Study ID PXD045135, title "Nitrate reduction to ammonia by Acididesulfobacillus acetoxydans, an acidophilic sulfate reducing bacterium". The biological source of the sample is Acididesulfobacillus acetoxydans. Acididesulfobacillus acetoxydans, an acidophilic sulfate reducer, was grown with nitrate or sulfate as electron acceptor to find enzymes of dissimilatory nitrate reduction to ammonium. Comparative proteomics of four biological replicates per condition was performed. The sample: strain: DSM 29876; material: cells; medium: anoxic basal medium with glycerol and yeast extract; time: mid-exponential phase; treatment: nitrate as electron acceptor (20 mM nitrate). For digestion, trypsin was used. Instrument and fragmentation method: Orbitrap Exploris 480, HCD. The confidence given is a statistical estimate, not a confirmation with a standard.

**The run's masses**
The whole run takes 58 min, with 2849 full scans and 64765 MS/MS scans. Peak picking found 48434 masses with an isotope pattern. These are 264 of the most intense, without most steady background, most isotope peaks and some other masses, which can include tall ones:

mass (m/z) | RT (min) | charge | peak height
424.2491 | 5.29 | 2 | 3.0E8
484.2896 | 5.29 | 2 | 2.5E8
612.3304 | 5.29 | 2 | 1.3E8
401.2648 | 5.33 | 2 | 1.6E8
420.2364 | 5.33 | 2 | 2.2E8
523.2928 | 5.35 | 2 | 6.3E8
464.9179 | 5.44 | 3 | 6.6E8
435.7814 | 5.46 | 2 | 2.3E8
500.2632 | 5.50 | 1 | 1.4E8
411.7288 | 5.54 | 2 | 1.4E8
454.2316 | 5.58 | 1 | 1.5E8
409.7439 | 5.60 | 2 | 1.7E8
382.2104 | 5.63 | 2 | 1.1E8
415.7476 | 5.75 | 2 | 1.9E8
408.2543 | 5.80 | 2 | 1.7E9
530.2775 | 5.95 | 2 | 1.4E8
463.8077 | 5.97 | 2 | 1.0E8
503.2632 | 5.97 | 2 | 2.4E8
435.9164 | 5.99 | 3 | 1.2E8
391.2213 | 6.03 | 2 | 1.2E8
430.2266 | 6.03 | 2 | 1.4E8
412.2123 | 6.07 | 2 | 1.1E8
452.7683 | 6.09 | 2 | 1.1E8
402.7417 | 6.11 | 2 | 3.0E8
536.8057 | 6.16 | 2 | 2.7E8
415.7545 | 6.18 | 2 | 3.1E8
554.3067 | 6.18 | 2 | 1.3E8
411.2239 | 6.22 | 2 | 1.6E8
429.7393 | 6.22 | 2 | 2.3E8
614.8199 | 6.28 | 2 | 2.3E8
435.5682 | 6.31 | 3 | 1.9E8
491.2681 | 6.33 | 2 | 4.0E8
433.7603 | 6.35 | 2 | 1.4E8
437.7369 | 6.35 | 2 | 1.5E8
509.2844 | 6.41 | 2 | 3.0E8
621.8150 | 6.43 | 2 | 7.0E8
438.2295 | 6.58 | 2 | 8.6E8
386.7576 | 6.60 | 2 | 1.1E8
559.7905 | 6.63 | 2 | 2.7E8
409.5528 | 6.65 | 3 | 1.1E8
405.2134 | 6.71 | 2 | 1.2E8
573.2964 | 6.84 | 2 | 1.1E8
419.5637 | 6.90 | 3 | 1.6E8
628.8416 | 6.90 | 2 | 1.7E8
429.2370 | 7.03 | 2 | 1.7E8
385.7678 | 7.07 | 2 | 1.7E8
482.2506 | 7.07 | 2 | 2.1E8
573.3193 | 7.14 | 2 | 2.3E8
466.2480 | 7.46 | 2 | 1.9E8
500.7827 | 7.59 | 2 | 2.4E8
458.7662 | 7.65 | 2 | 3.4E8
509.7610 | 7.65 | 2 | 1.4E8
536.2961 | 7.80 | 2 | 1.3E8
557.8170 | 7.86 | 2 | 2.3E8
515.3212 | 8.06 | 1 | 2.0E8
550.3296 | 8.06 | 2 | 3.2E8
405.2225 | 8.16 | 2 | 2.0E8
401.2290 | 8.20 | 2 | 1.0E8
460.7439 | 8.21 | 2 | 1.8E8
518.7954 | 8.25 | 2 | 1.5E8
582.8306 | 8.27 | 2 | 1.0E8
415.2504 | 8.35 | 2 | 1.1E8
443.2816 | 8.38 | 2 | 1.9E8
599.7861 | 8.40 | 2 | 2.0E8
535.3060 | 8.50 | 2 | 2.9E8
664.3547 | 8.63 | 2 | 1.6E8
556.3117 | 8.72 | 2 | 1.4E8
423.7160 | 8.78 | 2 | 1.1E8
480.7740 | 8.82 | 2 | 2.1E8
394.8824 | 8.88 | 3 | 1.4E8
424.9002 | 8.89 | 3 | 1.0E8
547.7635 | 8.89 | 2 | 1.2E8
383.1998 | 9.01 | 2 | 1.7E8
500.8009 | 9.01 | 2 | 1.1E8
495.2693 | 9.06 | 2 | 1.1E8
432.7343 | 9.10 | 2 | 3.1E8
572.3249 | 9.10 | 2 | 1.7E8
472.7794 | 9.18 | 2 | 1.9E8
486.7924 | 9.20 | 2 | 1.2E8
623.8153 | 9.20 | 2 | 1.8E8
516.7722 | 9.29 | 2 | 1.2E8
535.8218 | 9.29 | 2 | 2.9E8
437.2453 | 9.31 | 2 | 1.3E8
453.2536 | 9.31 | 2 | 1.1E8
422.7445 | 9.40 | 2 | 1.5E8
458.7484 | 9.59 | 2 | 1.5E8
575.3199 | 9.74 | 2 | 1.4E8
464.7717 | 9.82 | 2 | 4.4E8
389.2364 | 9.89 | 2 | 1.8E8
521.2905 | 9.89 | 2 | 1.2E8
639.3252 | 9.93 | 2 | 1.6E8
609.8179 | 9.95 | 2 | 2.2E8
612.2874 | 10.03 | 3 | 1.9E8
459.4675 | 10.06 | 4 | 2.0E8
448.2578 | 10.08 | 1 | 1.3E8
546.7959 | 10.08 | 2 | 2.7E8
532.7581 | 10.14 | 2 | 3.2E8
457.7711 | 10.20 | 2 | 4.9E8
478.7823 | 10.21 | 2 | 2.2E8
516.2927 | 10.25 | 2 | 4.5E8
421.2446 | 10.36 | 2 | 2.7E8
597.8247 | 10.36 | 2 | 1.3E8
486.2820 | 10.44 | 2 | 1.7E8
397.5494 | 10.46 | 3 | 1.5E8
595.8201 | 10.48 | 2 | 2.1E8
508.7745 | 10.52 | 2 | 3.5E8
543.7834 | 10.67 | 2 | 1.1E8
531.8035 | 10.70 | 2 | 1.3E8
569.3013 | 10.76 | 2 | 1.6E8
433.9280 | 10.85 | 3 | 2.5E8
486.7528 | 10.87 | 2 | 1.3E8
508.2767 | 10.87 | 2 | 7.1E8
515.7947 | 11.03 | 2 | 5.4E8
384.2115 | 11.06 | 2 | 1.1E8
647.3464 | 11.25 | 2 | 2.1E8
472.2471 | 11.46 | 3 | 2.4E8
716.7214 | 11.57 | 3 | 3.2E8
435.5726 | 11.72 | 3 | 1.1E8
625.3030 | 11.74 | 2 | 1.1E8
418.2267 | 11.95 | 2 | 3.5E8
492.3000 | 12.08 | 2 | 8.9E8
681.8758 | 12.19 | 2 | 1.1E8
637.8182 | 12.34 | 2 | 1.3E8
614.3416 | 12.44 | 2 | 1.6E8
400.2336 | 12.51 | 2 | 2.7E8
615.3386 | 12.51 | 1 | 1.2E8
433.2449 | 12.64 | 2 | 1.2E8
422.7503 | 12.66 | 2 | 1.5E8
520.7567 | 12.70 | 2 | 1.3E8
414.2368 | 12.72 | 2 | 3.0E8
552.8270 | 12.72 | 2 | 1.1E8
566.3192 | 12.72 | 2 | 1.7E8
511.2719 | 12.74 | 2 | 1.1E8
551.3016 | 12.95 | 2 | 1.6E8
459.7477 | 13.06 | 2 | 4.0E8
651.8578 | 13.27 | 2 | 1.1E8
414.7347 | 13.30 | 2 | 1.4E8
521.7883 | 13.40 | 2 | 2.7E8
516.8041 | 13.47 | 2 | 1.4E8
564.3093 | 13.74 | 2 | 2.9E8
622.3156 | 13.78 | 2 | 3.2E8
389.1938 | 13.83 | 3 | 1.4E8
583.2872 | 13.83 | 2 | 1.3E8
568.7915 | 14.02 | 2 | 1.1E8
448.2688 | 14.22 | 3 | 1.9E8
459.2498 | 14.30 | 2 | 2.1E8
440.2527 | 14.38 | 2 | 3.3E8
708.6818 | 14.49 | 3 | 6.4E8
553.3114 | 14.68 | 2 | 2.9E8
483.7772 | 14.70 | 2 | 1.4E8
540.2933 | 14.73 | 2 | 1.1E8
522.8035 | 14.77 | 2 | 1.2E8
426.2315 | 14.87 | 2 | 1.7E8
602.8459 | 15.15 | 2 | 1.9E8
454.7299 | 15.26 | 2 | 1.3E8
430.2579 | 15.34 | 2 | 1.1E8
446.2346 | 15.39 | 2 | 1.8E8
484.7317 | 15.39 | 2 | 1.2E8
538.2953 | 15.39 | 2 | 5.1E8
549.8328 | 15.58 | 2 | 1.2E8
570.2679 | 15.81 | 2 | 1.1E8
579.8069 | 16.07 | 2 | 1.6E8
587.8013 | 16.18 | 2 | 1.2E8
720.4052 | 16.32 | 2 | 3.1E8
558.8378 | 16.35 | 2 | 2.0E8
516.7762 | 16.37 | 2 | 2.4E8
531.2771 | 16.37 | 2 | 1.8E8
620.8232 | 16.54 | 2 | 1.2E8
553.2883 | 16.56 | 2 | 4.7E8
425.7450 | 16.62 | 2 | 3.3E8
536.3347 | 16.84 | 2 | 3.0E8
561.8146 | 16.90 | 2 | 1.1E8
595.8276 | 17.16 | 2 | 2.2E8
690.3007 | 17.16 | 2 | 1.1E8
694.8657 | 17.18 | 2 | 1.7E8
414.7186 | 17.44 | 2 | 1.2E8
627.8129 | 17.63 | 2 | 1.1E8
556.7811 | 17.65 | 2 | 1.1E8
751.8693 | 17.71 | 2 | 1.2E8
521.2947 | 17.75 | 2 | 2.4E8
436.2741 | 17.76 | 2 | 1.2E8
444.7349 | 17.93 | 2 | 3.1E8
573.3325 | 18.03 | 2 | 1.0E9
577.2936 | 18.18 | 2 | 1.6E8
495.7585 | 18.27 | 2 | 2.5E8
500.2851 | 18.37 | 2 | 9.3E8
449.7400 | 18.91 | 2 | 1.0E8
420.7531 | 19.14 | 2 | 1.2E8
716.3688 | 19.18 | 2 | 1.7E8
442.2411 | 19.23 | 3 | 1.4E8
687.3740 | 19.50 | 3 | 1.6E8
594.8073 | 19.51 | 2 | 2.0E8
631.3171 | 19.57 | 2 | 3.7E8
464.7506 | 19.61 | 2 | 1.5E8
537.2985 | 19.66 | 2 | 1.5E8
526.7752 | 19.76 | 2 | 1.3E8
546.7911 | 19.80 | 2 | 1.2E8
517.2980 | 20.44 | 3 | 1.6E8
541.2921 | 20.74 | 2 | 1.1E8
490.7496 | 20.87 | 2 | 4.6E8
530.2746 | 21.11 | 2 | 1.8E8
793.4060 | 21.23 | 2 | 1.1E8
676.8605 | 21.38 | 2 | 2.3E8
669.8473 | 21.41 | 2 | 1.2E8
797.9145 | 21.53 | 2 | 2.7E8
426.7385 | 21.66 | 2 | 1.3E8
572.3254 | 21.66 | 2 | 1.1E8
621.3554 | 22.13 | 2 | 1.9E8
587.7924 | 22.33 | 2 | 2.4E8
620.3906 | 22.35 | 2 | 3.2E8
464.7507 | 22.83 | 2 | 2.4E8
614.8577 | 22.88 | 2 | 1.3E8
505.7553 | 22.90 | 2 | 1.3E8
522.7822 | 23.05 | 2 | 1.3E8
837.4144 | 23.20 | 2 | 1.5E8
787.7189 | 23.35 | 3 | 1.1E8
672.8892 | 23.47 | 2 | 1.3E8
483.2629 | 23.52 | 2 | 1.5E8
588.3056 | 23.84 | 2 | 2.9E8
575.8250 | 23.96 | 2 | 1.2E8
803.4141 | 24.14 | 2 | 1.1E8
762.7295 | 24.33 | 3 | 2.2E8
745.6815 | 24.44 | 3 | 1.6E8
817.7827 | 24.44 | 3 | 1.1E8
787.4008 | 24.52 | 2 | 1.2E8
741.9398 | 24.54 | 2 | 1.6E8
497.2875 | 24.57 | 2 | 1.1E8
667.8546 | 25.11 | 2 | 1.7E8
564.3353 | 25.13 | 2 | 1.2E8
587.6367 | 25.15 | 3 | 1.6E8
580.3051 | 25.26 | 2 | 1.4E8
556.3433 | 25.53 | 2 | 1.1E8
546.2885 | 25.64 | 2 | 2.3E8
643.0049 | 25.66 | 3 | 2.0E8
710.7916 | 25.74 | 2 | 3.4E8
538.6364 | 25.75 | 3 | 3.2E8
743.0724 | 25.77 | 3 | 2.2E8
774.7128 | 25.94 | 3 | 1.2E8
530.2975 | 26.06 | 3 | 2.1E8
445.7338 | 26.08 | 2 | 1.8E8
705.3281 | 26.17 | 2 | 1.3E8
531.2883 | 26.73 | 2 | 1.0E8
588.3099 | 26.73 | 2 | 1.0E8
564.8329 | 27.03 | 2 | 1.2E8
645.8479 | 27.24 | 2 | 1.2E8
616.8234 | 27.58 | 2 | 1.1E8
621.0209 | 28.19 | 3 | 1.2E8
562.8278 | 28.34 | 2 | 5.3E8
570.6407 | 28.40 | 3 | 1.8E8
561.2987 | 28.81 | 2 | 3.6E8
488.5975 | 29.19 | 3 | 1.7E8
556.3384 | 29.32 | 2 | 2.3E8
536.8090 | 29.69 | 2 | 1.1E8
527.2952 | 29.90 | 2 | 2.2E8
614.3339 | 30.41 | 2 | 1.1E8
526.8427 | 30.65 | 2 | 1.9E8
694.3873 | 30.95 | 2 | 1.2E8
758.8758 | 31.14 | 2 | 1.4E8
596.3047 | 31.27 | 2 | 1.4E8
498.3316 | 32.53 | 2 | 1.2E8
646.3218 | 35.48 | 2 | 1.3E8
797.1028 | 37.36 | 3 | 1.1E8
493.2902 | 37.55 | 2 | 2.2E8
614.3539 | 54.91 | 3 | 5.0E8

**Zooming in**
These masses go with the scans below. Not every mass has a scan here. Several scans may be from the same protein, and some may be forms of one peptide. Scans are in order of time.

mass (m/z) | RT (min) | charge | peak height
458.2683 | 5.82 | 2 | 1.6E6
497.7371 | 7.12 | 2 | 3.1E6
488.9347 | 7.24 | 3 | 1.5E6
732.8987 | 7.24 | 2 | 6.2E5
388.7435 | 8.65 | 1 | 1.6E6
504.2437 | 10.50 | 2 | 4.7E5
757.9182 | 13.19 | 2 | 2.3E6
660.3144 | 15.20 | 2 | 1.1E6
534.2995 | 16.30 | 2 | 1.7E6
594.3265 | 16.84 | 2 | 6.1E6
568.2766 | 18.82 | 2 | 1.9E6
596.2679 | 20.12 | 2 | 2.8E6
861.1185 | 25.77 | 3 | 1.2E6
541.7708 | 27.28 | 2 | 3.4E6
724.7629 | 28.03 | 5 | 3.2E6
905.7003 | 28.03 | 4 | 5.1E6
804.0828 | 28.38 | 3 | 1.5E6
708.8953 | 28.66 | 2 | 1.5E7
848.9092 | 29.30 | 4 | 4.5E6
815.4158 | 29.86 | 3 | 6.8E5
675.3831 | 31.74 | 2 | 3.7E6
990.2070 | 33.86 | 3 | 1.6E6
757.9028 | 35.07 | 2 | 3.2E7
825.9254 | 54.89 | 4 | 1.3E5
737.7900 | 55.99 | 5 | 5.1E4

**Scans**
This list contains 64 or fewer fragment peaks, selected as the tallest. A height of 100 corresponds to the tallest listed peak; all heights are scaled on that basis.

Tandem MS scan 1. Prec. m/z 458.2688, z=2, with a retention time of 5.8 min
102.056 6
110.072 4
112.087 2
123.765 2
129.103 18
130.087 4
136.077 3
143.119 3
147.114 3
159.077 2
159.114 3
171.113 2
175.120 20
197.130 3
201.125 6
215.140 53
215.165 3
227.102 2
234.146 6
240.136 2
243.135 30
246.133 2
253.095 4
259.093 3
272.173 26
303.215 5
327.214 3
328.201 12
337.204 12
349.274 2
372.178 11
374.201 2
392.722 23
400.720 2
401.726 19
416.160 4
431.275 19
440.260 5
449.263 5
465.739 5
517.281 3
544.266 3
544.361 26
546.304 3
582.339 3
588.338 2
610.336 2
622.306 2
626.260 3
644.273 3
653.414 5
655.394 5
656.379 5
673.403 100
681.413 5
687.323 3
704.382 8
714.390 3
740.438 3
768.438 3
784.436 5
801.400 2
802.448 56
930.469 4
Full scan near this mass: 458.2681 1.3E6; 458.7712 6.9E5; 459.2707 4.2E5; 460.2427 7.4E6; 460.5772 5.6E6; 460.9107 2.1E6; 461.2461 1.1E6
Peak assignments:
  102.056 immonium E
  112.087 immonium R-17
  175.120 y1
  215.140 a2
  243.135 b2
  259.093 internal EE
  303.215 y2
  328.201 y5-18^2
  337.204 y5^2
  372.178 b3
  392.722 y6-18^2
  401.726 y6^2
  431.275 y3
  449.263 prec-18^2
  544.361 y4
  655.394 y5-18
  656.379 y5-17
  673.403 y5
  784.436 y6-18
  802.448 y6
Candidates, best first: {"LEEIQKR": "99%"}
From: BREX system P-loop protein BrxC (DEACI_0022, A0A8S0WR72)

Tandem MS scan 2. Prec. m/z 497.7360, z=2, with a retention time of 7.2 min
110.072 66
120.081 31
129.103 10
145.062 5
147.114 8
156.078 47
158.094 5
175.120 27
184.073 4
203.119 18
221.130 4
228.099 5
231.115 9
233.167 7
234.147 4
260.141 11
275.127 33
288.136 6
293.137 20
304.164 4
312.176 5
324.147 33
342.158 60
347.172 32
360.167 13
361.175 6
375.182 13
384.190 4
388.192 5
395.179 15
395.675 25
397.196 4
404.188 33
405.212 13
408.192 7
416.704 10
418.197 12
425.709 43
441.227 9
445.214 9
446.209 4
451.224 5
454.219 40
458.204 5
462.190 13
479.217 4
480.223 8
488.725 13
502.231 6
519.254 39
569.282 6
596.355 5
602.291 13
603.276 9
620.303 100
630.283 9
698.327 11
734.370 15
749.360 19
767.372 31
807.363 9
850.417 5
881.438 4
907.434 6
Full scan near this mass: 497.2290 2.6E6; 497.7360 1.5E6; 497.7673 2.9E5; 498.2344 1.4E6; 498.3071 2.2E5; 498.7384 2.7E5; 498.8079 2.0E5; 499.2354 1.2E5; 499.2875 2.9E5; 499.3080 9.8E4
Peak assignments:
  120.081 immonium F
  145.062 b2
  158.094 y1-17
  175.120 y1
  203.119 internal T[Dehydrated]F-28
  228.099 b3
  231.115 internal T[Dehydrated]F
  288.136 internal GT[Dehydrated]F
  304.164 y2
  375.182 y6-18^2
  384.190 y6^2
  405.212 y3
  416.704 y7-18^2
  425.709 y7^2
  445.214 y8-18^2
  446.209 internal T[Dehydrated]FTN
  454.219 y8^2
  458.204 b5-18
  488.725 prec-18^2
  502.231 y4-17
  519.254 y4
  602.291 y5-18
  603.276 y5-17
  620.303 y5
  749.360 y6-18
  767.372 y6
  850.417 y7
  907.434 y8
Candidates, best first: {"SGT[Dehydrated]FTNTER": "90%"}
From: Formate dehydrogenase (DEACI_0613, A0A8S0WMR2)

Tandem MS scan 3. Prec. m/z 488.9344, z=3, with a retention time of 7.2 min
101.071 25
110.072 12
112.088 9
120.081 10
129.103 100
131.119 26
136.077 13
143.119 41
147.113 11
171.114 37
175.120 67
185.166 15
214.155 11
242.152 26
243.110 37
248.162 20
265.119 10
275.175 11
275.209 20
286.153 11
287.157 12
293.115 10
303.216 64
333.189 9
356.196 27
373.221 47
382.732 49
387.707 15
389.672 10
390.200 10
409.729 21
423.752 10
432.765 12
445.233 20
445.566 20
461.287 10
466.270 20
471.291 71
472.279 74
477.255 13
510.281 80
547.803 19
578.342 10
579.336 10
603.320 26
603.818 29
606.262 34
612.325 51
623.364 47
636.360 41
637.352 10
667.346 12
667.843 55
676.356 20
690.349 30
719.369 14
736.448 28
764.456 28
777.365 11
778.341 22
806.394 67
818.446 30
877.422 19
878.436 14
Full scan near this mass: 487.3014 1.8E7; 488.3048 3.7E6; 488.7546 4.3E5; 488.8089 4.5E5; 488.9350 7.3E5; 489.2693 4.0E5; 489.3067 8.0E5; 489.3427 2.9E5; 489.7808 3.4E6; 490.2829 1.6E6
Peak assignments:
  101.071 immonium Q
  112.088 immonium R-17
  136.077 immonium Y
  175.120 y1
  214.155 a2
  242.152 b2
  333.189 y3
  409.729 y7^2
  461.287 y4
  466.270 y8^2
  547.803 y9^2
  603.320 y10-18^2
  603.818 y10-17^2
  612.325 y10^2
  667.346 y11-18^2
  667.843 y11-17^2
  676.356 y11^2
  690.349 y6
  818.446 y7
Candidates, best first: {"LQEYIKNDKTGR": "99%"}
From: BREX system P-loop protein BrxC (DEACI_0022, A0A8S0WR72)
Looks chimeric with: GGQLIHPTR, charge 2, m/z 489.78; its peaks: b3 243.110, b4 356.196, y3 373.221, y4 510.281, y5 623.364, y6 736.448

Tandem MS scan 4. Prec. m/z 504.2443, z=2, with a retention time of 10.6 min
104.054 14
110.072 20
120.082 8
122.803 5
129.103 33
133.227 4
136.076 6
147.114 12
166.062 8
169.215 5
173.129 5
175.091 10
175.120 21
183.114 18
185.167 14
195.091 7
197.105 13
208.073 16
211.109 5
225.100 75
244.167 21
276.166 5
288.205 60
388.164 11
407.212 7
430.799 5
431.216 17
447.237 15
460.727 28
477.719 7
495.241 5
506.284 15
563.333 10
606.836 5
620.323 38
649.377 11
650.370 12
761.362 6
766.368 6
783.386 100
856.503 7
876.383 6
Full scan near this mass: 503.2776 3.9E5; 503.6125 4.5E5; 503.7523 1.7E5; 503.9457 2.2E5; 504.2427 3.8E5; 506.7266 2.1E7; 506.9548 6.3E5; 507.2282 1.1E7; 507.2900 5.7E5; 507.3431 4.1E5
Peak assignments:
  104.054 immonium M
  110.072 immonium H
  136.076 immonium Y
  175.120 y1
  197.105 a2
  225.100 b2
  276.166 y2
  388.164 b3
  407.212 y3
  460.727 y7^2
  495.241 prec-18^2
  506.284 y4
  620.323 y5
  783.386 y6
Candidates, best first: {"SHYNVMTR": "99%"}
From: Formate dehydrogenase (DEACI_0613, A0A8S0WMR2)

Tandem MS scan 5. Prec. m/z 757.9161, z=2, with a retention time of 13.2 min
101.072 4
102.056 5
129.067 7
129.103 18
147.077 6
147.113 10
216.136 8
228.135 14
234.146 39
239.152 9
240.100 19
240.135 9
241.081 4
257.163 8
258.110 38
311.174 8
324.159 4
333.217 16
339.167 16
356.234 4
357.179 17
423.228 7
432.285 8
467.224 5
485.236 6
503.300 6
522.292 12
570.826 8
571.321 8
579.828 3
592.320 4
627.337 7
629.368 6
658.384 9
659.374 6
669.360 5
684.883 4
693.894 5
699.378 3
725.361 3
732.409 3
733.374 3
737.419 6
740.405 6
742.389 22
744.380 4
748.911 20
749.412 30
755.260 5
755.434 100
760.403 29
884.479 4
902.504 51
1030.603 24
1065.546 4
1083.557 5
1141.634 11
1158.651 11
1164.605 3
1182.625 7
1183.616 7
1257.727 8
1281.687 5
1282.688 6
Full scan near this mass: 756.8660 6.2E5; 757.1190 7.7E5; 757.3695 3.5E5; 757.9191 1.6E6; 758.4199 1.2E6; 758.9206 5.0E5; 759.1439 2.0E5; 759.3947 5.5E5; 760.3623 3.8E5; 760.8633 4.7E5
Peak assignments:
  101.072 immonium Q
  102.056 a1
  129.103 y1-18
  147.113 y1
  216.136 y2-18
  228.135 internal QV
  234.146 y2
  240.100 b2-18
  241.081 b2-17
  257.163 internal QK
  258.110 b2
  324.159 internal PPE
  333.217 y3
  339.167 b3-18
  356.234 internal VQK
  357.179 b3
  423.228 internal PPEV
  432.285 y4
  467.224 b4-18
  485.236 b4
  503.300 internal VQKF
  522.292 internal PPEVV
  570.826 y10-18^2
  571.321 y10-17^2
  579.828 y10^2
  629.368 y11^2
  658.384 y6
  684.883 y12-17^2
  732.409 a6
  737.419 y7-18
  742.389 b6-18
  748.911 prec-18^2
  749.412 prec-17^2
  755.434 y7
  760.403 b6
  902.504 y8
  1030.603 y9
  1065.546 b9-18
  1083.557 b9
  1141.634 y10-17
  1158.651 y10
  1164.605 b10-18
  1182.625 b10
  1257.727 y11
  1281.687 b11
  1282.688 b11+i
Candidates, best first: {"EQVQKFPPEVVSK": "99%"}
From: Formate dehydrogenase (DEACI_0613, A0A8S0WMR2)

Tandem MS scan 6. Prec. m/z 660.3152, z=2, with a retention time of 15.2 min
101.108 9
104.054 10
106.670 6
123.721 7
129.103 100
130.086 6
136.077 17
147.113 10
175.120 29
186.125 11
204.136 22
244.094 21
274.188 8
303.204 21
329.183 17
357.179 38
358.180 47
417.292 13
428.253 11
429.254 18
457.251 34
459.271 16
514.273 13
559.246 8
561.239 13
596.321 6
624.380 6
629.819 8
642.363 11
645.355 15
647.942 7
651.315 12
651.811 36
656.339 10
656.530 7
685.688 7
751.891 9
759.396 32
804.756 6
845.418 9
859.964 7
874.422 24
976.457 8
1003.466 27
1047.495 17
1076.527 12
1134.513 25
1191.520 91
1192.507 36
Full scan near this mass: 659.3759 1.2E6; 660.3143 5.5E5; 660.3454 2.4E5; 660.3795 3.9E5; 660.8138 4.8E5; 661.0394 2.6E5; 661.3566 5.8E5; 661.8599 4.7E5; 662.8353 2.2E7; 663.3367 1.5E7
Peak assignments:
  101.108 a1
  104.054 immonium M
  175.120 y1
  186.125 b2
  274.188 y2
  459.271 y4
  559.246 y9-17^2
  561.239 b5
  645.355 y5
  651.315 prec-18^2
  651.811 prec-17^2
  759.396 y6
  874.422 y7
  1003.466 y8
  1134.513 y9
  1191.520 y10
Candidates, best first: {"KGMEDNWNAVR": "99%"}
From: BREX system P-loop protein BrxC (DEACI_0022, A0A8S0WR72)

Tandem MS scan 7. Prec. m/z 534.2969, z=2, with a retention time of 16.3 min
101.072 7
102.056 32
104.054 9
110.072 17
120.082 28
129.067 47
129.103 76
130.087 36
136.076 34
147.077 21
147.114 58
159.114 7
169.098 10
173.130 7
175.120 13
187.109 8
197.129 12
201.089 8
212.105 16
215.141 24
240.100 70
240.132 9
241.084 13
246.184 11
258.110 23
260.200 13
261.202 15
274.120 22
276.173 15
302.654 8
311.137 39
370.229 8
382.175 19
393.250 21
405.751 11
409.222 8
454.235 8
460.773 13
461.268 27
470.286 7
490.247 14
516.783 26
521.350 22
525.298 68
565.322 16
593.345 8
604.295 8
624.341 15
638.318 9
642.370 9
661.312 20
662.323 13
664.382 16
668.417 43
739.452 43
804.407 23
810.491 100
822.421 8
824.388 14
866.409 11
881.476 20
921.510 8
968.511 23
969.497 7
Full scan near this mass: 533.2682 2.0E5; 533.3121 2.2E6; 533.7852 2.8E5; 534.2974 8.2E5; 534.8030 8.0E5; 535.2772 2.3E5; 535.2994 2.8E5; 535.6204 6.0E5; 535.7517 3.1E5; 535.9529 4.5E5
Peak assignments:
  101.072 immonium Q
  102.056 a1
  120.082 immonium F
  129.103 y1-18
  130.087 y1-17
  147.114 y1
  240.100 b2-18
  241.084 b2-17
  246.184 y2
  258.110 b2
  276.173 internal FK
  311.137 b3-18
  370.229 y6^2
  382.175 b4-18
  393.250 y3
  405.751 y7^2
  461.268 y8-17^2
  521.350 y4
  525.298 prec-18^2
  668.417 y5
  739.452 y6
  804.407 b7-18
  810.491 y7
  822.421 b7
  921.510 y8-17
Candidates, best first: {"EQAAFKFVK": "90%"}
From: Bacterial extracellular solute-binding protein (DEACI_0178, A0A8S0WDU3)
Looks chimeric with: VSASVGLYGSK, charge 2, m/z 534.29; its peaks: b2 187.109, y4 454.235, y6 624.341, y9 881.476, y10 968.511

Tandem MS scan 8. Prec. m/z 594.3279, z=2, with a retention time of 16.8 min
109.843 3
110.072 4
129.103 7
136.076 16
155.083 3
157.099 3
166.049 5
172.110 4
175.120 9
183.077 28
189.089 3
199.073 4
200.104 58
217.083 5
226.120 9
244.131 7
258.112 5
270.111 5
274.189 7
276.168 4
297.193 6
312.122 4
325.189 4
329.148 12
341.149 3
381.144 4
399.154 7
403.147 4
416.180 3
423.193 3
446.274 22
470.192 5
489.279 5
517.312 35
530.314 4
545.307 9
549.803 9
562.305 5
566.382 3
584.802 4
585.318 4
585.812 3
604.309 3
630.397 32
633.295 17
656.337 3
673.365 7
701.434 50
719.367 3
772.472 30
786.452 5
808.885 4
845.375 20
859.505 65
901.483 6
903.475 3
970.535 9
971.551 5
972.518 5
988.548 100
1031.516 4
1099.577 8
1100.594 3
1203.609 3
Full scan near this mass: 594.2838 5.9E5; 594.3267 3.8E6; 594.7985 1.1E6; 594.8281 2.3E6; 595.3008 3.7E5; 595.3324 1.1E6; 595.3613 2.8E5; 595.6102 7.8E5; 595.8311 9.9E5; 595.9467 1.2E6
Peak assignments:
  172.110 a2
  175.120 y1
  183.077 b2-17
  200.104 b2
  258.112 internal QE
  276.168 y2
  312.122 b3-17
  329.148 b3
  399.154 b4-17
  416.180 b4
  446.274 y4
  470.192 b5-17
  517.312 y5
  549.803 y11-18^2
  585.318 prec-18^2
  585.812 prec-17^2
  630.397 y6
  701.434 y7
  772.472 y8
  859.505 y9
  970.535 y10-18
  988.548 y10
  1099.577 y11-17
Candidates, best first: {"AQESAALAGITR": "99%"}
From: BREX system P-loop protein BrxC (DEACI_0022, A0A8S0WR72)
Looks chimeric with: DTADLQGVDVR, charge 2, m/z 594.80; its peaks: b2 217.083, y2 274.189, b4 403.147, y5 545.307, y6 673.365, y7 786.452, y8 901.483, y9 972.518

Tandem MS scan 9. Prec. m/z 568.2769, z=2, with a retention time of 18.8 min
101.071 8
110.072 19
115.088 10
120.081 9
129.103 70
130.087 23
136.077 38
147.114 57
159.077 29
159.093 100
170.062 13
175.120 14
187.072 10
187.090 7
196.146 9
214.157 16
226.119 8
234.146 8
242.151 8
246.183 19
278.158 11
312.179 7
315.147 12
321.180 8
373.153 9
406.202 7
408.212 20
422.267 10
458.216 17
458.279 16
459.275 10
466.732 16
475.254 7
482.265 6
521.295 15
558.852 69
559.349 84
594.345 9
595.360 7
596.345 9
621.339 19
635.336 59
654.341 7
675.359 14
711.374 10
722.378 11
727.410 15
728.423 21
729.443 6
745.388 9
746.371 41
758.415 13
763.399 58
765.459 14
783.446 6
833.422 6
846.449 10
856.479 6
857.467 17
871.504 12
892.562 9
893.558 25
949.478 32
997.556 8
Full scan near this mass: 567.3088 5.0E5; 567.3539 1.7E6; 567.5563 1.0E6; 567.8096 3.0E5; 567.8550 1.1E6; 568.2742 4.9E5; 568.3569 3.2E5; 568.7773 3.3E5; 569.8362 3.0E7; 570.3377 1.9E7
Peak assignments:
  101.071 immonium Q
  129.103 y1-18
  130.087 y1-17
  147.114 y1
  159.077 a2
  159.093 immonium W
  187.072 b2
  234.146 y2
  321.180 y3
  373.153 b3
  408.212 y4
  466.732 y8-17^2
  521.295 y5
  635.336 y6
  745.388 y7-18
  746.371 y7-17
  763.399 y7
  949.478 y8
Candidates, best first: {"DAWQNLSSSK": "99%"}
From: BREX system P-loop protein BrxC (DEACI_0022, A0A8S0WR72)

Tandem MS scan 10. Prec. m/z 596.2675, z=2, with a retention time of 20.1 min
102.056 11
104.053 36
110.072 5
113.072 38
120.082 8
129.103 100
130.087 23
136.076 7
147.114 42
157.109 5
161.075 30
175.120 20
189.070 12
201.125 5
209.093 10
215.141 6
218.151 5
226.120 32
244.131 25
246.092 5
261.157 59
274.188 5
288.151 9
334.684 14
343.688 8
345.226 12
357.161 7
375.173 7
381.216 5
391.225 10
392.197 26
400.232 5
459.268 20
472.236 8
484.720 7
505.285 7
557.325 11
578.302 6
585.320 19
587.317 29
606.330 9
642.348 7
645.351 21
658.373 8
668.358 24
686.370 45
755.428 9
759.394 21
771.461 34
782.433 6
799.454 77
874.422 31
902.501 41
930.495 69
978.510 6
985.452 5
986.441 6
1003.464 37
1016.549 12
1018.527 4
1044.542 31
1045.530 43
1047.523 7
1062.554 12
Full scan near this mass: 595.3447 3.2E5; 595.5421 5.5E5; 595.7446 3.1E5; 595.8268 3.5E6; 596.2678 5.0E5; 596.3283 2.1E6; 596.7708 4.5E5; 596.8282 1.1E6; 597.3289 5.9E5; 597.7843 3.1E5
Against scan 6, this peptide measures about 128.10 Da lighter. Recurring here: that scan's y1, y2, y4, y5, y6, y7 and y8.
Peak assignments:
  102.056 immonium E
  104.053 immonium M
  157.109 y1-18
  161.075 a2
  175.120 y1
  189.070 b2
  274.188 y2
  345.226 y3
  459.268 y4
  645.351 y5
  759.394 y6
  874.422 y7
  985.452 y8-18
  986.441 y8-17
  1003.464 y8
Candidates, best first: {"GMEDNWNAVR": "99%"}
From: BREX system P-loop protein BrxC (DEACI_0022, A0A8S0WR72)
Looks chimeric with: RMPSITLMNK, charge 2, m/z 595.83; its peaks: y1 147.114, y2 261.157, b2 288.151, y3 392.197, b4 472.236, y4 505.285, b5 585.320, y5 606.330, b6 686.370, b7 799.454, b8 930.495, b9 1044.542

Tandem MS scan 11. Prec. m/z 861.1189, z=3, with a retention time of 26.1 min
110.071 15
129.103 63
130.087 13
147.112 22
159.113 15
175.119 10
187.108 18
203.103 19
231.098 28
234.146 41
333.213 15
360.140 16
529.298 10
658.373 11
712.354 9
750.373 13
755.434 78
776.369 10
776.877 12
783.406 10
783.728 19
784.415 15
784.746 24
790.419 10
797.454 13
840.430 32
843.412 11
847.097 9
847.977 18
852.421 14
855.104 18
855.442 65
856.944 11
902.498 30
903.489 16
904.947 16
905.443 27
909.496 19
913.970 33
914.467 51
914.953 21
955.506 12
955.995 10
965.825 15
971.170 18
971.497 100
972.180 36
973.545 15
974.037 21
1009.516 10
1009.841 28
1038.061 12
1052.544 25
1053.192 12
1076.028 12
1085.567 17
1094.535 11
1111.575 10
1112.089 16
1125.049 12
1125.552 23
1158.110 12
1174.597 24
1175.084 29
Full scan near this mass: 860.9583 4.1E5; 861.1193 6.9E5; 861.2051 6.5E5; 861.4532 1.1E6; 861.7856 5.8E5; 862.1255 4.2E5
Compared with scan 5, this peptide measures about 1066.52 Da heavier. Shared peaks include scan 5's y1, y2, y3, y6, y7 and y8.
Peak assignments:
  129.103 y1-18
  130.087 y1-17
  147.112 y1
  159.113 internal VS-28
  187.108 internal VS
  203.103 a2
  231.098 b2
  234.146 y2
  333.213 y3
  360.140 b3
  658.373 y6
  712.354 b11^2
  755.434 y7
  776.369 b12^2
  776.877 b12^2+i
  784.415 y19^3
  784.746 y19^3+i
  840.430 b13^2
  855.104 prec-18^3
  855.442 prec-17^3
  902.498 y8
  904.947 b14-18^2
  905.443 b14-17^2
  909.496 y15^2
  913.970 b14^2
  914.467 b14^2+i
  973.545 y16^2
  1038.061 y17^2
  1125.049 b18^2
  1125.552 b18^2+i
  1174.597 b19^2
Candidates, best first: {"TEEFEKFREQVQKFPPEVVSK": "99%"}
From: Formate dehydrogenase (DEACI_0613, A0A8S0WMR2)

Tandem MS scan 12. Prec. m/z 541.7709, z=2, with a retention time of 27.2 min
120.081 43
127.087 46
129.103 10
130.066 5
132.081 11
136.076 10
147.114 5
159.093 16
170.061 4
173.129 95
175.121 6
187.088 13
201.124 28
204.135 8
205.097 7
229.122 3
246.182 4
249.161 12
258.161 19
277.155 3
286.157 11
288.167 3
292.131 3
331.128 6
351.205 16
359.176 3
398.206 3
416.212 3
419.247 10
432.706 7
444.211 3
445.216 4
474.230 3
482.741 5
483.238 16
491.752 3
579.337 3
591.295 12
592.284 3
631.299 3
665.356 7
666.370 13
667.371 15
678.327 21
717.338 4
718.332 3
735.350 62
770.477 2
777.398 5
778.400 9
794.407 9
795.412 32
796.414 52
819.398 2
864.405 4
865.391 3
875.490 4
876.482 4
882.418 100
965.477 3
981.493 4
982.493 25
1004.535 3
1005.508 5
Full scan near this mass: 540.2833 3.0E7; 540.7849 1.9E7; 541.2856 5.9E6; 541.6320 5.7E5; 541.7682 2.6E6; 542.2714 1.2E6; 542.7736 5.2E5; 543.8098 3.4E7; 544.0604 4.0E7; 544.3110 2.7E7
Peak assignments:
  120.081 immonium F
  173.129 a2
  175.121 y1
  201.124 b2
  205.097 internal FG
  229.122 internal DL
  292.131 internal FGS
  359.176 y7-18^2
  419.247 y3
  432.706 y8-18^2
  591.295 y5
  678.327 y6
  717.338 y7-18
  735.350 y7
  864.405 y8-18
  865.391 y8-17
  882.418 y8
Candidates, best first: {"SIFGSGDLMR": "99%"}
From: BREX system P-loop protein BrxC (DEACI_0022, A0A8S0WR72)

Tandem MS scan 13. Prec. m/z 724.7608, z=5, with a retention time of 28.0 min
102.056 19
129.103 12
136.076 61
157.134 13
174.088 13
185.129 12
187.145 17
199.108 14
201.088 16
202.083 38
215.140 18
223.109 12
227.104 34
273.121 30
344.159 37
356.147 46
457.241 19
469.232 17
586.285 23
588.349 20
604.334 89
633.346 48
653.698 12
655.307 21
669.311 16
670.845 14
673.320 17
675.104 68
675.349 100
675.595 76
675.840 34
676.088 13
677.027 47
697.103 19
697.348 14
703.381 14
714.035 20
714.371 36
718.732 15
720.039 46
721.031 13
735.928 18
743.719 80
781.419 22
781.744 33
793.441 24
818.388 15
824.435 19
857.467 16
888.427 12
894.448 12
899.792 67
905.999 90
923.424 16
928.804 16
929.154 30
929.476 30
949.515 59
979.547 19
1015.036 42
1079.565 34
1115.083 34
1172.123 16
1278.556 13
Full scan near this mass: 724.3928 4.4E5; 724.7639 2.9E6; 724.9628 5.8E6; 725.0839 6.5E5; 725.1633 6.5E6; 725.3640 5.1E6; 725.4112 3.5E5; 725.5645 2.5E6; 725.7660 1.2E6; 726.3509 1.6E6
Peak assignments:
  102.056 immonium E
  129.103 y1-18
  136.076 immonium Y
  157.134 internal AL-28
  174.088 a2
  185.129 internal AL
  199.108 internal PE-28
  201.088 internal AE
  202.083 b2
  227.104 internal PE
  273.121 b3
  344.159 b4
  356.147 internal PEE
  457.241 b5
  469.232 internal PEEL
  586.285 b6
  588.349 y5
  604.334 y16^3
  633.346 y17^3
  655.307 b7-18
  669.311 internal PEELAE
  673.320 b7
  677.027 y18^3
  703.381 y6
  720.039 y19^3
  735.928 y13^2
  743.719 y20^3
  781.419 y21^3
  793.441 y14^2
  824.435 y22^3
  857.467 y15^2
  899.792 y24^3
  905.999 y16^2
  923.424 b9
  928.804 y25^3
  949.515 y17^2
  1015.036 y18^2
  1079.565 y19^2
  1115.083 y20^2
  1278.556 b12
Candidates, best first: {"NSAALESYSPEELAEMSPQDAERLGIKDGERVK": "99%"}
From: Formate dehydrogenase (DEACI_0613, A0A8S0WMR2)

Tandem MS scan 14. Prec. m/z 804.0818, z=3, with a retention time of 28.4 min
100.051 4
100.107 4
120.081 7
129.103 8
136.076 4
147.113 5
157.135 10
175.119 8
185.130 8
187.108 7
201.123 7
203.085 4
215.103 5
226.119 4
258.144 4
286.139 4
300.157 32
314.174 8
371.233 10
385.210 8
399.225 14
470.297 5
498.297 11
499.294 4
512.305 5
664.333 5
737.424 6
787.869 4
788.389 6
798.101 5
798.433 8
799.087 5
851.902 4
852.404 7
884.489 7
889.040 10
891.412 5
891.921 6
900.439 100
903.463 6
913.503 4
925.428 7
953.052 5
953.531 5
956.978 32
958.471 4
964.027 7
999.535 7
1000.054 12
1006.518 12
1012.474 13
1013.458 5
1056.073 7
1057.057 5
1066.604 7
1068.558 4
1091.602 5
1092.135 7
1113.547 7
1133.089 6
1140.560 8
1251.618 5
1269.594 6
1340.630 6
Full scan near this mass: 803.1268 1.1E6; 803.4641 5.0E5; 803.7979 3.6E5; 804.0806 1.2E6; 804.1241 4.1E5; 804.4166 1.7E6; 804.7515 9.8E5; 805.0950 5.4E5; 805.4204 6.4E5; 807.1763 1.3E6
Peak assignments:
  120.081 immonium F
  157.135 a2
  175.119 y1
  185.130 b2
  187.108 internal DV-28
  215.103 internal DV
  226.119 internal PGA
  258.144 internal EK
  286.139 internal ADV
  300.157 b3
  314.174 internal DVV
  385.210 internal ADVV
  399.225 b4
  470.297 a5
  498.297 b5
  787.869 y14^2
  851.902 y16^2
  852.404 y16^2+i
  891.412 y17-18^2
  891.921 y17-17^2
  900.439 y17^2
  925.428 y8
  956.978 y18^2
  1006.518 y19^2
  1012.474 y9
  1113.547 y21^2
  1140.560 y10
  1251.618 y11-18
  1269.594 y11
  1340.630 y12
Candidates, best first: {"LADVVLPGASFAEKSGTFTNTER": "99%"}
From: Formate dehydrogenase (DEACI_0613, A0A8S0WMR2)

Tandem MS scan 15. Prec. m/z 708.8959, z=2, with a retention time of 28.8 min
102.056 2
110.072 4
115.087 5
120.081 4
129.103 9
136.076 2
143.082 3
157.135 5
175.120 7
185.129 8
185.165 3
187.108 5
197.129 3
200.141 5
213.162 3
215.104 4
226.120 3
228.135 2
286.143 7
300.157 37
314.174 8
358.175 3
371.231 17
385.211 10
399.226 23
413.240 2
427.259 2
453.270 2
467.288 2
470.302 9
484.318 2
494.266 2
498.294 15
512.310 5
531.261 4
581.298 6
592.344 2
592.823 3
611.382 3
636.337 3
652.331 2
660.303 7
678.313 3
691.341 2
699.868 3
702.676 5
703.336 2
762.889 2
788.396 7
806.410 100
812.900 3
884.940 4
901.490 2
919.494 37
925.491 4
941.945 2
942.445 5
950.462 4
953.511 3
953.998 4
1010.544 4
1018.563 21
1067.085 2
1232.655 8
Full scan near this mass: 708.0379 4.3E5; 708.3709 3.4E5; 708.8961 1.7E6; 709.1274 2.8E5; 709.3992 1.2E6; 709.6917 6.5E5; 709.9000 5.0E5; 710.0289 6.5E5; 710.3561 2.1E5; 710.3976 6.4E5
Against scan 14, this peptide measures about 993.45 Da lighter. Shared peaks include scan 14's b2, b3, b4 and b5.
Peak assignments:
  102.056 immonium E
  120.081 immonium F
  129.103 y1-18
  157.135 a2
  185.129 b2
  185.165 internal VL-28
  187.108 internal DV-28
  213.162 internal VL
  215.104 internal DV
  226.120 internal PGA
  286.143 internal ADV
  300.157 b3
  314.174 internal DVV
  371.231 a4
  385.211 internal ADVV
  399.226 b4
  427.259 internal DVVL
  470.302 a5
  494.266 y4
  498.294 b5
  531.261 internal PGASFA
  581.298 y5
  611.382 b6
  652.331 y6
  691.341 y7-18
  788.396 y8-18
  806.410 y8
  901.490 y9-18
  919.494 y9
  1018.563 y10
  1232.655 y12
Candidates, best first: {"LADVVLPGASFAEK": "99%"}
From: Formate dehydrogenase (DEACI_0613, A0A8S0WMR2)

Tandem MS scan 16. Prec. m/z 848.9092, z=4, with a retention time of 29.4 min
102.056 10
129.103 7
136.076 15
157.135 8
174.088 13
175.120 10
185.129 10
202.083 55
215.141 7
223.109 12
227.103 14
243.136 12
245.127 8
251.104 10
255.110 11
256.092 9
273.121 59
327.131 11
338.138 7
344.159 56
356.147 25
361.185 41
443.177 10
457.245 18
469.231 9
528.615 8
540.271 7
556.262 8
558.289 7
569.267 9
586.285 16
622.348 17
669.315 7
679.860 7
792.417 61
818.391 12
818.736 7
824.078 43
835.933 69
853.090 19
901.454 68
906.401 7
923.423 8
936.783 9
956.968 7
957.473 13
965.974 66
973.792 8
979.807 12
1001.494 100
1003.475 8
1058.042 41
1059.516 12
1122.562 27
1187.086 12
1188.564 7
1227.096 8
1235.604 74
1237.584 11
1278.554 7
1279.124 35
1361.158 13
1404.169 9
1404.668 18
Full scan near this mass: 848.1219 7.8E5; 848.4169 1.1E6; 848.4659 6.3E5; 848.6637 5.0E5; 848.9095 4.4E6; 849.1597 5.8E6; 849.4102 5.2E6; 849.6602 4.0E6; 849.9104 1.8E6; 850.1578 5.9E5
Against scan 13, the neutral mass is about 227.16 Da lighter. Shared peaks include scan 13's b2, b3, b4, b5, b6, b9 and b12. Moved by the same mass, divided by the ion's charge: scan 13's y5 to 361.185 (y3 here), y13^2 to 622.348 (y11^2 here), y14^2 to 679.860 (y12^2 here), y16^2 to 792.417 (y14^2 here), y16^3 to 528.615 (y14^3 here).
Peak assignments:
  102.056 immonium E
  136.076 immonium Y
  157.135 internal AL-28
  174.088 a2
  175.120 y1
  185.129 internal AL
  202.083 b2
  215.141 internal LE-28
  223.109 internal SY-28
  227.103 internal PE
  243.136 internal LE
  245.127 a3
  251.104 internal SY
  255.110 b3-18
  256.092 b3-17
  273.121 b3
  327.131 b4-17
  338.138 internal SYS
  344.159 b4
  356.147 internal PEE
  361.185 y3
  457.245 b5
  469.231 internal PEEL
  528.615 y14^3
  540.271 internal PEELA
  558.289 a6
  569.267 b6-17
  586.285 b6
  622.348 y11^2
  669.315 internal PEELAE
  679.860 y12^2
  792.417 y14^2
  824.078 y22^3
  835.933 y15^2
  853.090 y23^3
  901.454 y16^2
  906.401 b9-17
  923.423 b9
  956.968 y17-18^2
  957.473 y17-17^2
  965.974 y17^2
  1001.494 y18^2
  1058.042 y19^2
  1122.562 y20^2
  1187.086 y21^2
  1227.096 y22-17^2
  1235.604 y22^2
  1278.554 b12
  1279.124 y23^2
  1404.169 y25^2
  1404.668 y25^2+i
Candidates, best first: {"NSAALESYSPEELAEMSPQDAERLGIKDGER": "99%"}
From: Formate dehydrogenase (DEACI_0613, A0A8S0WMR2)

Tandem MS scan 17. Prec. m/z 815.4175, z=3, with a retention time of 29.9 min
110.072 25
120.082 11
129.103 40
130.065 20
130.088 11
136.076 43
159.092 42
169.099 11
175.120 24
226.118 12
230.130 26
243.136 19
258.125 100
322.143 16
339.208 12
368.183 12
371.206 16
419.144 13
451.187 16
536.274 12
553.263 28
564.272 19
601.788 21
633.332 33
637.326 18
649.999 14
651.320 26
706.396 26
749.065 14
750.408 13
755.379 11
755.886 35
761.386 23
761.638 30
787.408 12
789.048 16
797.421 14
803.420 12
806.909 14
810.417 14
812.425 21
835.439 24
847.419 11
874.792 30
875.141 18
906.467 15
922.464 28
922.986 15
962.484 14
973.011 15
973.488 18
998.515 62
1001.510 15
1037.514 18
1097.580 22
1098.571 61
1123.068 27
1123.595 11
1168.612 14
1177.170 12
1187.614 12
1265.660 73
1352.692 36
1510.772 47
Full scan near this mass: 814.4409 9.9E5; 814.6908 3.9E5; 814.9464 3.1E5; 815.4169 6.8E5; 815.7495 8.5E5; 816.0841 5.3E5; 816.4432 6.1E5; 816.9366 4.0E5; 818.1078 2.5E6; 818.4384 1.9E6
Peak assignments:
  129.103 y1-18
  130.088 y1-17
  136.076 immonium Y
  159.092 immonium W
  169.099 internal PA
  230.130 a2
  243.136 internal IE
  258.125 b2
  322.143 internal TGY
  371.206 b3
  451.187 internal ETGY
  633.332 y11^2
  706.396 y6
  755.886 y14^2
  803.420 y15-18^2
  812.425 y15^2
  835.439 y7
  922.464 y17^2
  973.011 y18^2
  973.488 b9-18
  998.515 y8
  1037.514 y19^2
  1097.580 y9
  1168.612 y10
  1265.660 y11
  1352.692 y12
  1510.772 y14
Candidates, best first: {"WAIETGYIGTSPAVYETAQMKK": "99%"}
From: Bacterial extracellular solute-binding protein (DEACI_0178, A0A8S0WDU3)

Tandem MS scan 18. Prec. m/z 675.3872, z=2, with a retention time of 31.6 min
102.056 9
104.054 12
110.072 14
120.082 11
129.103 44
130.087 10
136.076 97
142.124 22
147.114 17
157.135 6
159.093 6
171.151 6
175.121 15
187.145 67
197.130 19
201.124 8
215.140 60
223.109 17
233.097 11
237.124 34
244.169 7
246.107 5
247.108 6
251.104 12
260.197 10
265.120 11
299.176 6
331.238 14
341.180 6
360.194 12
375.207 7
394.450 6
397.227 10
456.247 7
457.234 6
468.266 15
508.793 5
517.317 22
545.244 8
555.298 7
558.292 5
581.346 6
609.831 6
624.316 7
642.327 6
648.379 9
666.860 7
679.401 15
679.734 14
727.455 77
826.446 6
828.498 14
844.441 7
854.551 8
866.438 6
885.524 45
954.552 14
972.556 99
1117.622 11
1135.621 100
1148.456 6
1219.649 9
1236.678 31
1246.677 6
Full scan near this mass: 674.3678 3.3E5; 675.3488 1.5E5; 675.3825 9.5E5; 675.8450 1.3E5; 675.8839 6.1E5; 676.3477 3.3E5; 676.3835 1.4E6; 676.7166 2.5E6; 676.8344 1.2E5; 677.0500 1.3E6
Peak assignments:
  129.103 y1-18
  130.087 y1-17
  136.076 immonium Y
  147.114 y1
  159.093 immonium W
  187.145 a2
  197.130 b2-18
  215.140 b2
  223.109 internal YS-28
  237.124 internal TY-28
  247.108 internal TY-18
  251.104 internal YS
  260.197 y2
  265.120 internal TY
  331.238 y3
  360.194 b3-18
  397.227 internal PLW
  468.266 internal PLWA
  517.317 y4
  581.346 internal PLWAL
  609.831 y11-18^2
  666.860 prec-17^2
  727.455 y6
  828.498 y7
  885.524 y8
  954.552 y9-18
  972.556 y9
  1117.622 y10-18
  1135.621 y10
  1219.649 y11-17
  1236.678 y11
Candidates, best first: {"ITYSGTPLWALK": "90%"}
From: BREX system P-loop protein BrxC (DEACI_0022, A0A8S0WR72)

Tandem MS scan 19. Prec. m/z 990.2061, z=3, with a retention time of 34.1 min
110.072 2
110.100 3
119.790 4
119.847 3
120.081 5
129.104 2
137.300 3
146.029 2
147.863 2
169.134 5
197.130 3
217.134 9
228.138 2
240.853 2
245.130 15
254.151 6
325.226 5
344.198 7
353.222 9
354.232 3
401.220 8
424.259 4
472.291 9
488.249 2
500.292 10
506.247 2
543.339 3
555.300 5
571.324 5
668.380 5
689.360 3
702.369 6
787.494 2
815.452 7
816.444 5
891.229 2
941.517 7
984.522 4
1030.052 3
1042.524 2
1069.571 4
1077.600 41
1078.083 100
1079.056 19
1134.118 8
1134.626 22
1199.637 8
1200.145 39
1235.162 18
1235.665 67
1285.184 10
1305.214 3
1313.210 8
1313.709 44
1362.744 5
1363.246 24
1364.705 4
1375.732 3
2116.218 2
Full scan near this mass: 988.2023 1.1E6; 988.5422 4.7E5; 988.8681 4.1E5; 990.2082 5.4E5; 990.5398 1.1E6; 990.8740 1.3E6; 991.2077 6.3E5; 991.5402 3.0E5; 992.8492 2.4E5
Peak assignments:
  120.081 immonium F
  217.134 a2
  245.130 b2
  254.151 internal PVG
  344.198 b3
  353.222 internal PVGV
  401.220 b4
  424.259 internal PVGVA
  472.291 a5
  500.292 b5
  555.300 internal PVGVAM
  571.324 b6
  702.369 b7
  815.452 b8
  984.522 prec-17^3
  1134.118 y22^2
  1199.637 y23^2
  1235.162 y24^2
  1313.210 y26^2
  1362.744 y27^2
  1375.732 y13
Candidates, best first: {"FPVGVAMLPGNVRPGTPTGGGNLYIINTR": "90%"}
From: Bacterial extracellular solute-binding protein (DEACI_0178, A0A8S0WDU3)

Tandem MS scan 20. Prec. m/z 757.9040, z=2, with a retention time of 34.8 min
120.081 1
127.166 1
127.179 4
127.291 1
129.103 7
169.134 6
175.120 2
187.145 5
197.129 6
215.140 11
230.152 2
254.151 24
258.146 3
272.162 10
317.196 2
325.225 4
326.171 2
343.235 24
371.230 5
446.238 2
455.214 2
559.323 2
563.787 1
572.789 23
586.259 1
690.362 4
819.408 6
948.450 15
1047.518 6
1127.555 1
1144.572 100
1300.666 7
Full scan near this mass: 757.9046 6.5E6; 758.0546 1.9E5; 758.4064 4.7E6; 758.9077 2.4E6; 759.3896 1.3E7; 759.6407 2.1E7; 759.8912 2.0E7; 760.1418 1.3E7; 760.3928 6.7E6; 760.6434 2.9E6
Peak assignments:
  175.120 y1
  187.145 a2
  197.129 b2-18
  215.140 b2
  254.151 b3-18
  258.146 internal TGV
  272.162 b3
  317.196 y3
  326.171 internal PVE
  343.235 a4
  371.230 b4
  446.238 y4
  455.214 internal PVEE
  559.323 y5
  563.787 y10-18^2
  572.789 y10^2
  586.259 internal PVEEM
  690.362 y6
  819.408 y7
  948.450 y8
  1047.518 y9
  1127.555 y10-17
  1144.572 y10
  1300.666 y12
Candidates, best first: {"LTGVPVEEMLEAAR": "99%"}
From: Formate dehydrogenase (DEACI_0613, A0A8S0WMR2)

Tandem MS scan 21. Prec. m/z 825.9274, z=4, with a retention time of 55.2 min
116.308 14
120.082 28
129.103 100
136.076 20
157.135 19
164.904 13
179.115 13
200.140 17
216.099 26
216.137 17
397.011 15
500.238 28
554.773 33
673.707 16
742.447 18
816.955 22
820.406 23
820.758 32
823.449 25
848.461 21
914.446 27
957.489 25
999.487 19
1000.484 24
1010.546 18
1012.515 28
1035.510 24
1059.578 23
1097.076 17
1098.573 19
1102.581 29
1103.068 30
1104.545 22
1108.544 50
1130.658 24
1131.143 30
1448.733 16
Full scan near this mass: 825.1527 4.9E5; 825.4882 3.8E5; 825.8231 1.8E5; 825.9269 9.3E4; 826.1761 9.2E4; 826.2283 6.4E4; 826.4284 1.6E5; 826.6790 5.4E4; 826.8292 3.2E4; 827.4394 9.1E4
Peak assignments:
  120.082 immonium F
  129.103 y1-18
  200.140 b2
  216.137 y2-18
  500.238 b8^2
  554.773 y10^2
  999.487 b8
  1097.076 b19^2
  1108.544 y10
Candidates, best first: {"AKFEEAWHVPLNPKPGFMIPDMFEAAISK": "60%"}
From: Formate dehydrogenase (DEACI_0613, A0A8S0WMR2), if the peptide is right

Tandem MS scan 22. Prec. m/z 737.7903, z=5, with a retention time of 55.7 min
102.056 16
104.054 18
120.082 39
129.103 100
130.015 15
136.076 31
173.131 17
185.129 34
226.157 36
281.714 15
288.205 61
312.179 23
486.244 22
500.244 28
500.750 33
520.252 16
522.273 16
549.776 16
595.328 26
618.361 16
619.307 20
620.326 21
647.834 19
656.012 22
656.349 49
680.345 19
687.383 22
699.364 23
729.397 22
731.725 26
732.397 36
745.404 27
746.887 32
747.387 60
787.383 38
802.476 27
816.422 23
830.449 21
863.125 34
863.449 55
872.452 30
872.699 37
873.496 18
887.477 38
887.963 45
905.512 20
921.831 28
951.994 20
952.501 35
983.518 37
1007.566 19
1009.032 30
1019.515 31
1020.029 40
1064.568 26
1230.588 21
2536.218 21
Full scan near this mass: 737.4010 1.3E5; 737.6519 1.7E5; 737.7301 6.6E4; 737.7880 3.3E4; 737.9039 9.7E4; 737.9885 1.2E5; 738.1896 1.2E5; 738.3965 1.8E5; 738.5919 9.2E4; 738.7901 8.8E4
Peak assignments:
  102.056 immonium E
  104.054 immonium M
  120.082 immonium F
  288.205 y2
  500.244 b8^2
  500.750 b8^2+i
  549.776 b9^2
  618.361 y5
  731.725 b19^3
  746.887 y13^2
  802.476 y7
  863.125 y23^3
  1019.515 y18^2
  2536.218 b22
Candidates, best first: {"AKFEEAWHVPLNPKPGFMIPDMFEAAISKDLR": "90%"}
From: Formate dehydrogenase (DEACI_0613, A0A8S0WMR2)

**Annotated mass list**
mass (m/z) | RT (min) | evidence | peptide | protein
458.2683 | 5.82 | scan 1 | LEEIQKR | BREX system P-loop protein BrxC (A0A8S0WR72)
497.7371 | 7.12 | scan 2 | SGT[Dehydrated]FTNTER | Formate dehydrogenase (A0A8S0WMR2)
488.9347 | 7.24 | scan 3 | LQEYIKNDKTGR | BREX system P-loop protein BrxC (A0A8S0WR72)
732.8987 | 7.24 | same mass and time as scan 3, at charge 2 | LQEYIKNDKTGR | BREX system P-loop protein BrxC (A0A8S0WR72)
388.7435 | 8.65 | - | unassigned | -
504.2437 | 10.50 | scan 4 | SHYNVMTR | Formate dehydrogenase (A0A8S0WMR2)
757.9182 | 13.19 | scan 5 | EQVQKFPPEVVSK | Formate dehydrogenase (A0A8S0WMR2)
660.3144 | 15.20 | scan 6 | KGMEDNWNAVR | BREX system P-loop protein BrxC (A0A8S0WR72)
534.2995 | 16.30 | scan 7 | EQAAFKFVK | Bacterial extracellular solute-binding protein (A0A8S0WDU3)
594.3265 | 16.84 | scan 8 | AQESAALAGITR | BREX system P-loop protein BrxC (A0A8S0WR72)
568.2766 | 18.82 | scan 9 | DAWQNLSSSK | BREX system P-loop protein BrxC (A0A8S0WR72)
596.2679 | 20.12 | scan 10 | GMEDNWNAVR | BREX system P-loop protein BrxC (A0A8S0WR72)
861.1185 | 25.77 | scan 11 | TEEFEKFREQVQKFPPEVVSK | Formate dehydrogenase (A0A8S0WMR2)
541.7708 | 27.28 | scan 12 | SIFGSGDLMR | BREX system P-loop protein BrxC (A0A8S0WR72)
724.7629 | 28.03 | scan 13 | NSAALESYSPEELAEMSPQDAERLGIKDGERVK | Formate dehydrogenase (A0A8S0WMR2)
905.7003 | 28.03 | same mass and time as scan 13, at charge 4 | NSAALESYSPEELAEMSPQDAERLGIKDGERVK | Formate dehydrogenase (A0A8S0WMR2)
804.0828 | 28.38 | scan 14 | LADVVLPGASFAEKSGTFTNTER | Formate dehydrogenase (A0A8S0WMR2)
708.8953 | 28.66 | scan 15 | LADVVLPGASFAEK | Formate dehydrogenase (A0A8S0WMR2)
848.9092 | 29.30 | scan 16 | NSAALESYSPEELAEMSPQDAERLGIKDGER | Formate dehydrogenase (A0A8S0WMR2)
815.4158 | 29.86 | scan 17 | WAIETGYIGTSPAVYETAQMKK | Bacterial extracellular solute-binding protein (A0A8S0WDU3)
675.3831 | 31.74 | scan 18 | ITYSGTPLWALK | BREX system P-loop protein BrxC (A0A8S0WR72)
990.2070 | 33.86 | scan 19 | FPVGVAMLPGNVRPGTPTGGGNLYIINTR | Bacterial extracellular solute-binding protein (A0A8S0WDU3)
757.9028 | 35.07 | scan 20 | LTGVPVEEMLEAAR | Formate dehydrogenase (A0A8S0WMR2)
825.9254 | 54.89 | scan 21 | AKFEEAWHVPLNPKPGFMIPDMFEAAISK (uncertain) | Formate dehydrogenase (A0A8S0WMR2), if the peptide is right
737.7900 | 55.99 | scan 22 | AKFEEAWHVPLNPKPGFMIPDMFEAAISKDLR | Formate dehydrogenase (A0A8S0WMR2)

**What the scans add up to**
- Scans 1, 3, 6, 8, 9, 10, 12 and 18: 8 peptides of BREX system P-loop protein BrxC (DEACI_0022, A0A8S0WR72). These scans cover residues 332-342, 557-563, 645-656, 727-736, 764-775, 943-954 and 1162-1171 of its 1400 residues.
- Scans 2, 4, 5, 11, 13, 14, 15, 16, 20 and 22: 10 peptides of Formate dehydrogenase (DEACI_0613, A0A8S0WMR2). These scans cover residues 105-139, 220-251, 293-315 and 434-474 of its 535 residues. Scan 21 may belong here too.
- Scans 7, 17 and 19: 3 peptides of Bacterial extracellular solute-binding protein (DEACI_0178, A0A8S0WDU3). These scans cover residues 295-323, 328-336 and 347-368 of its 436 residues.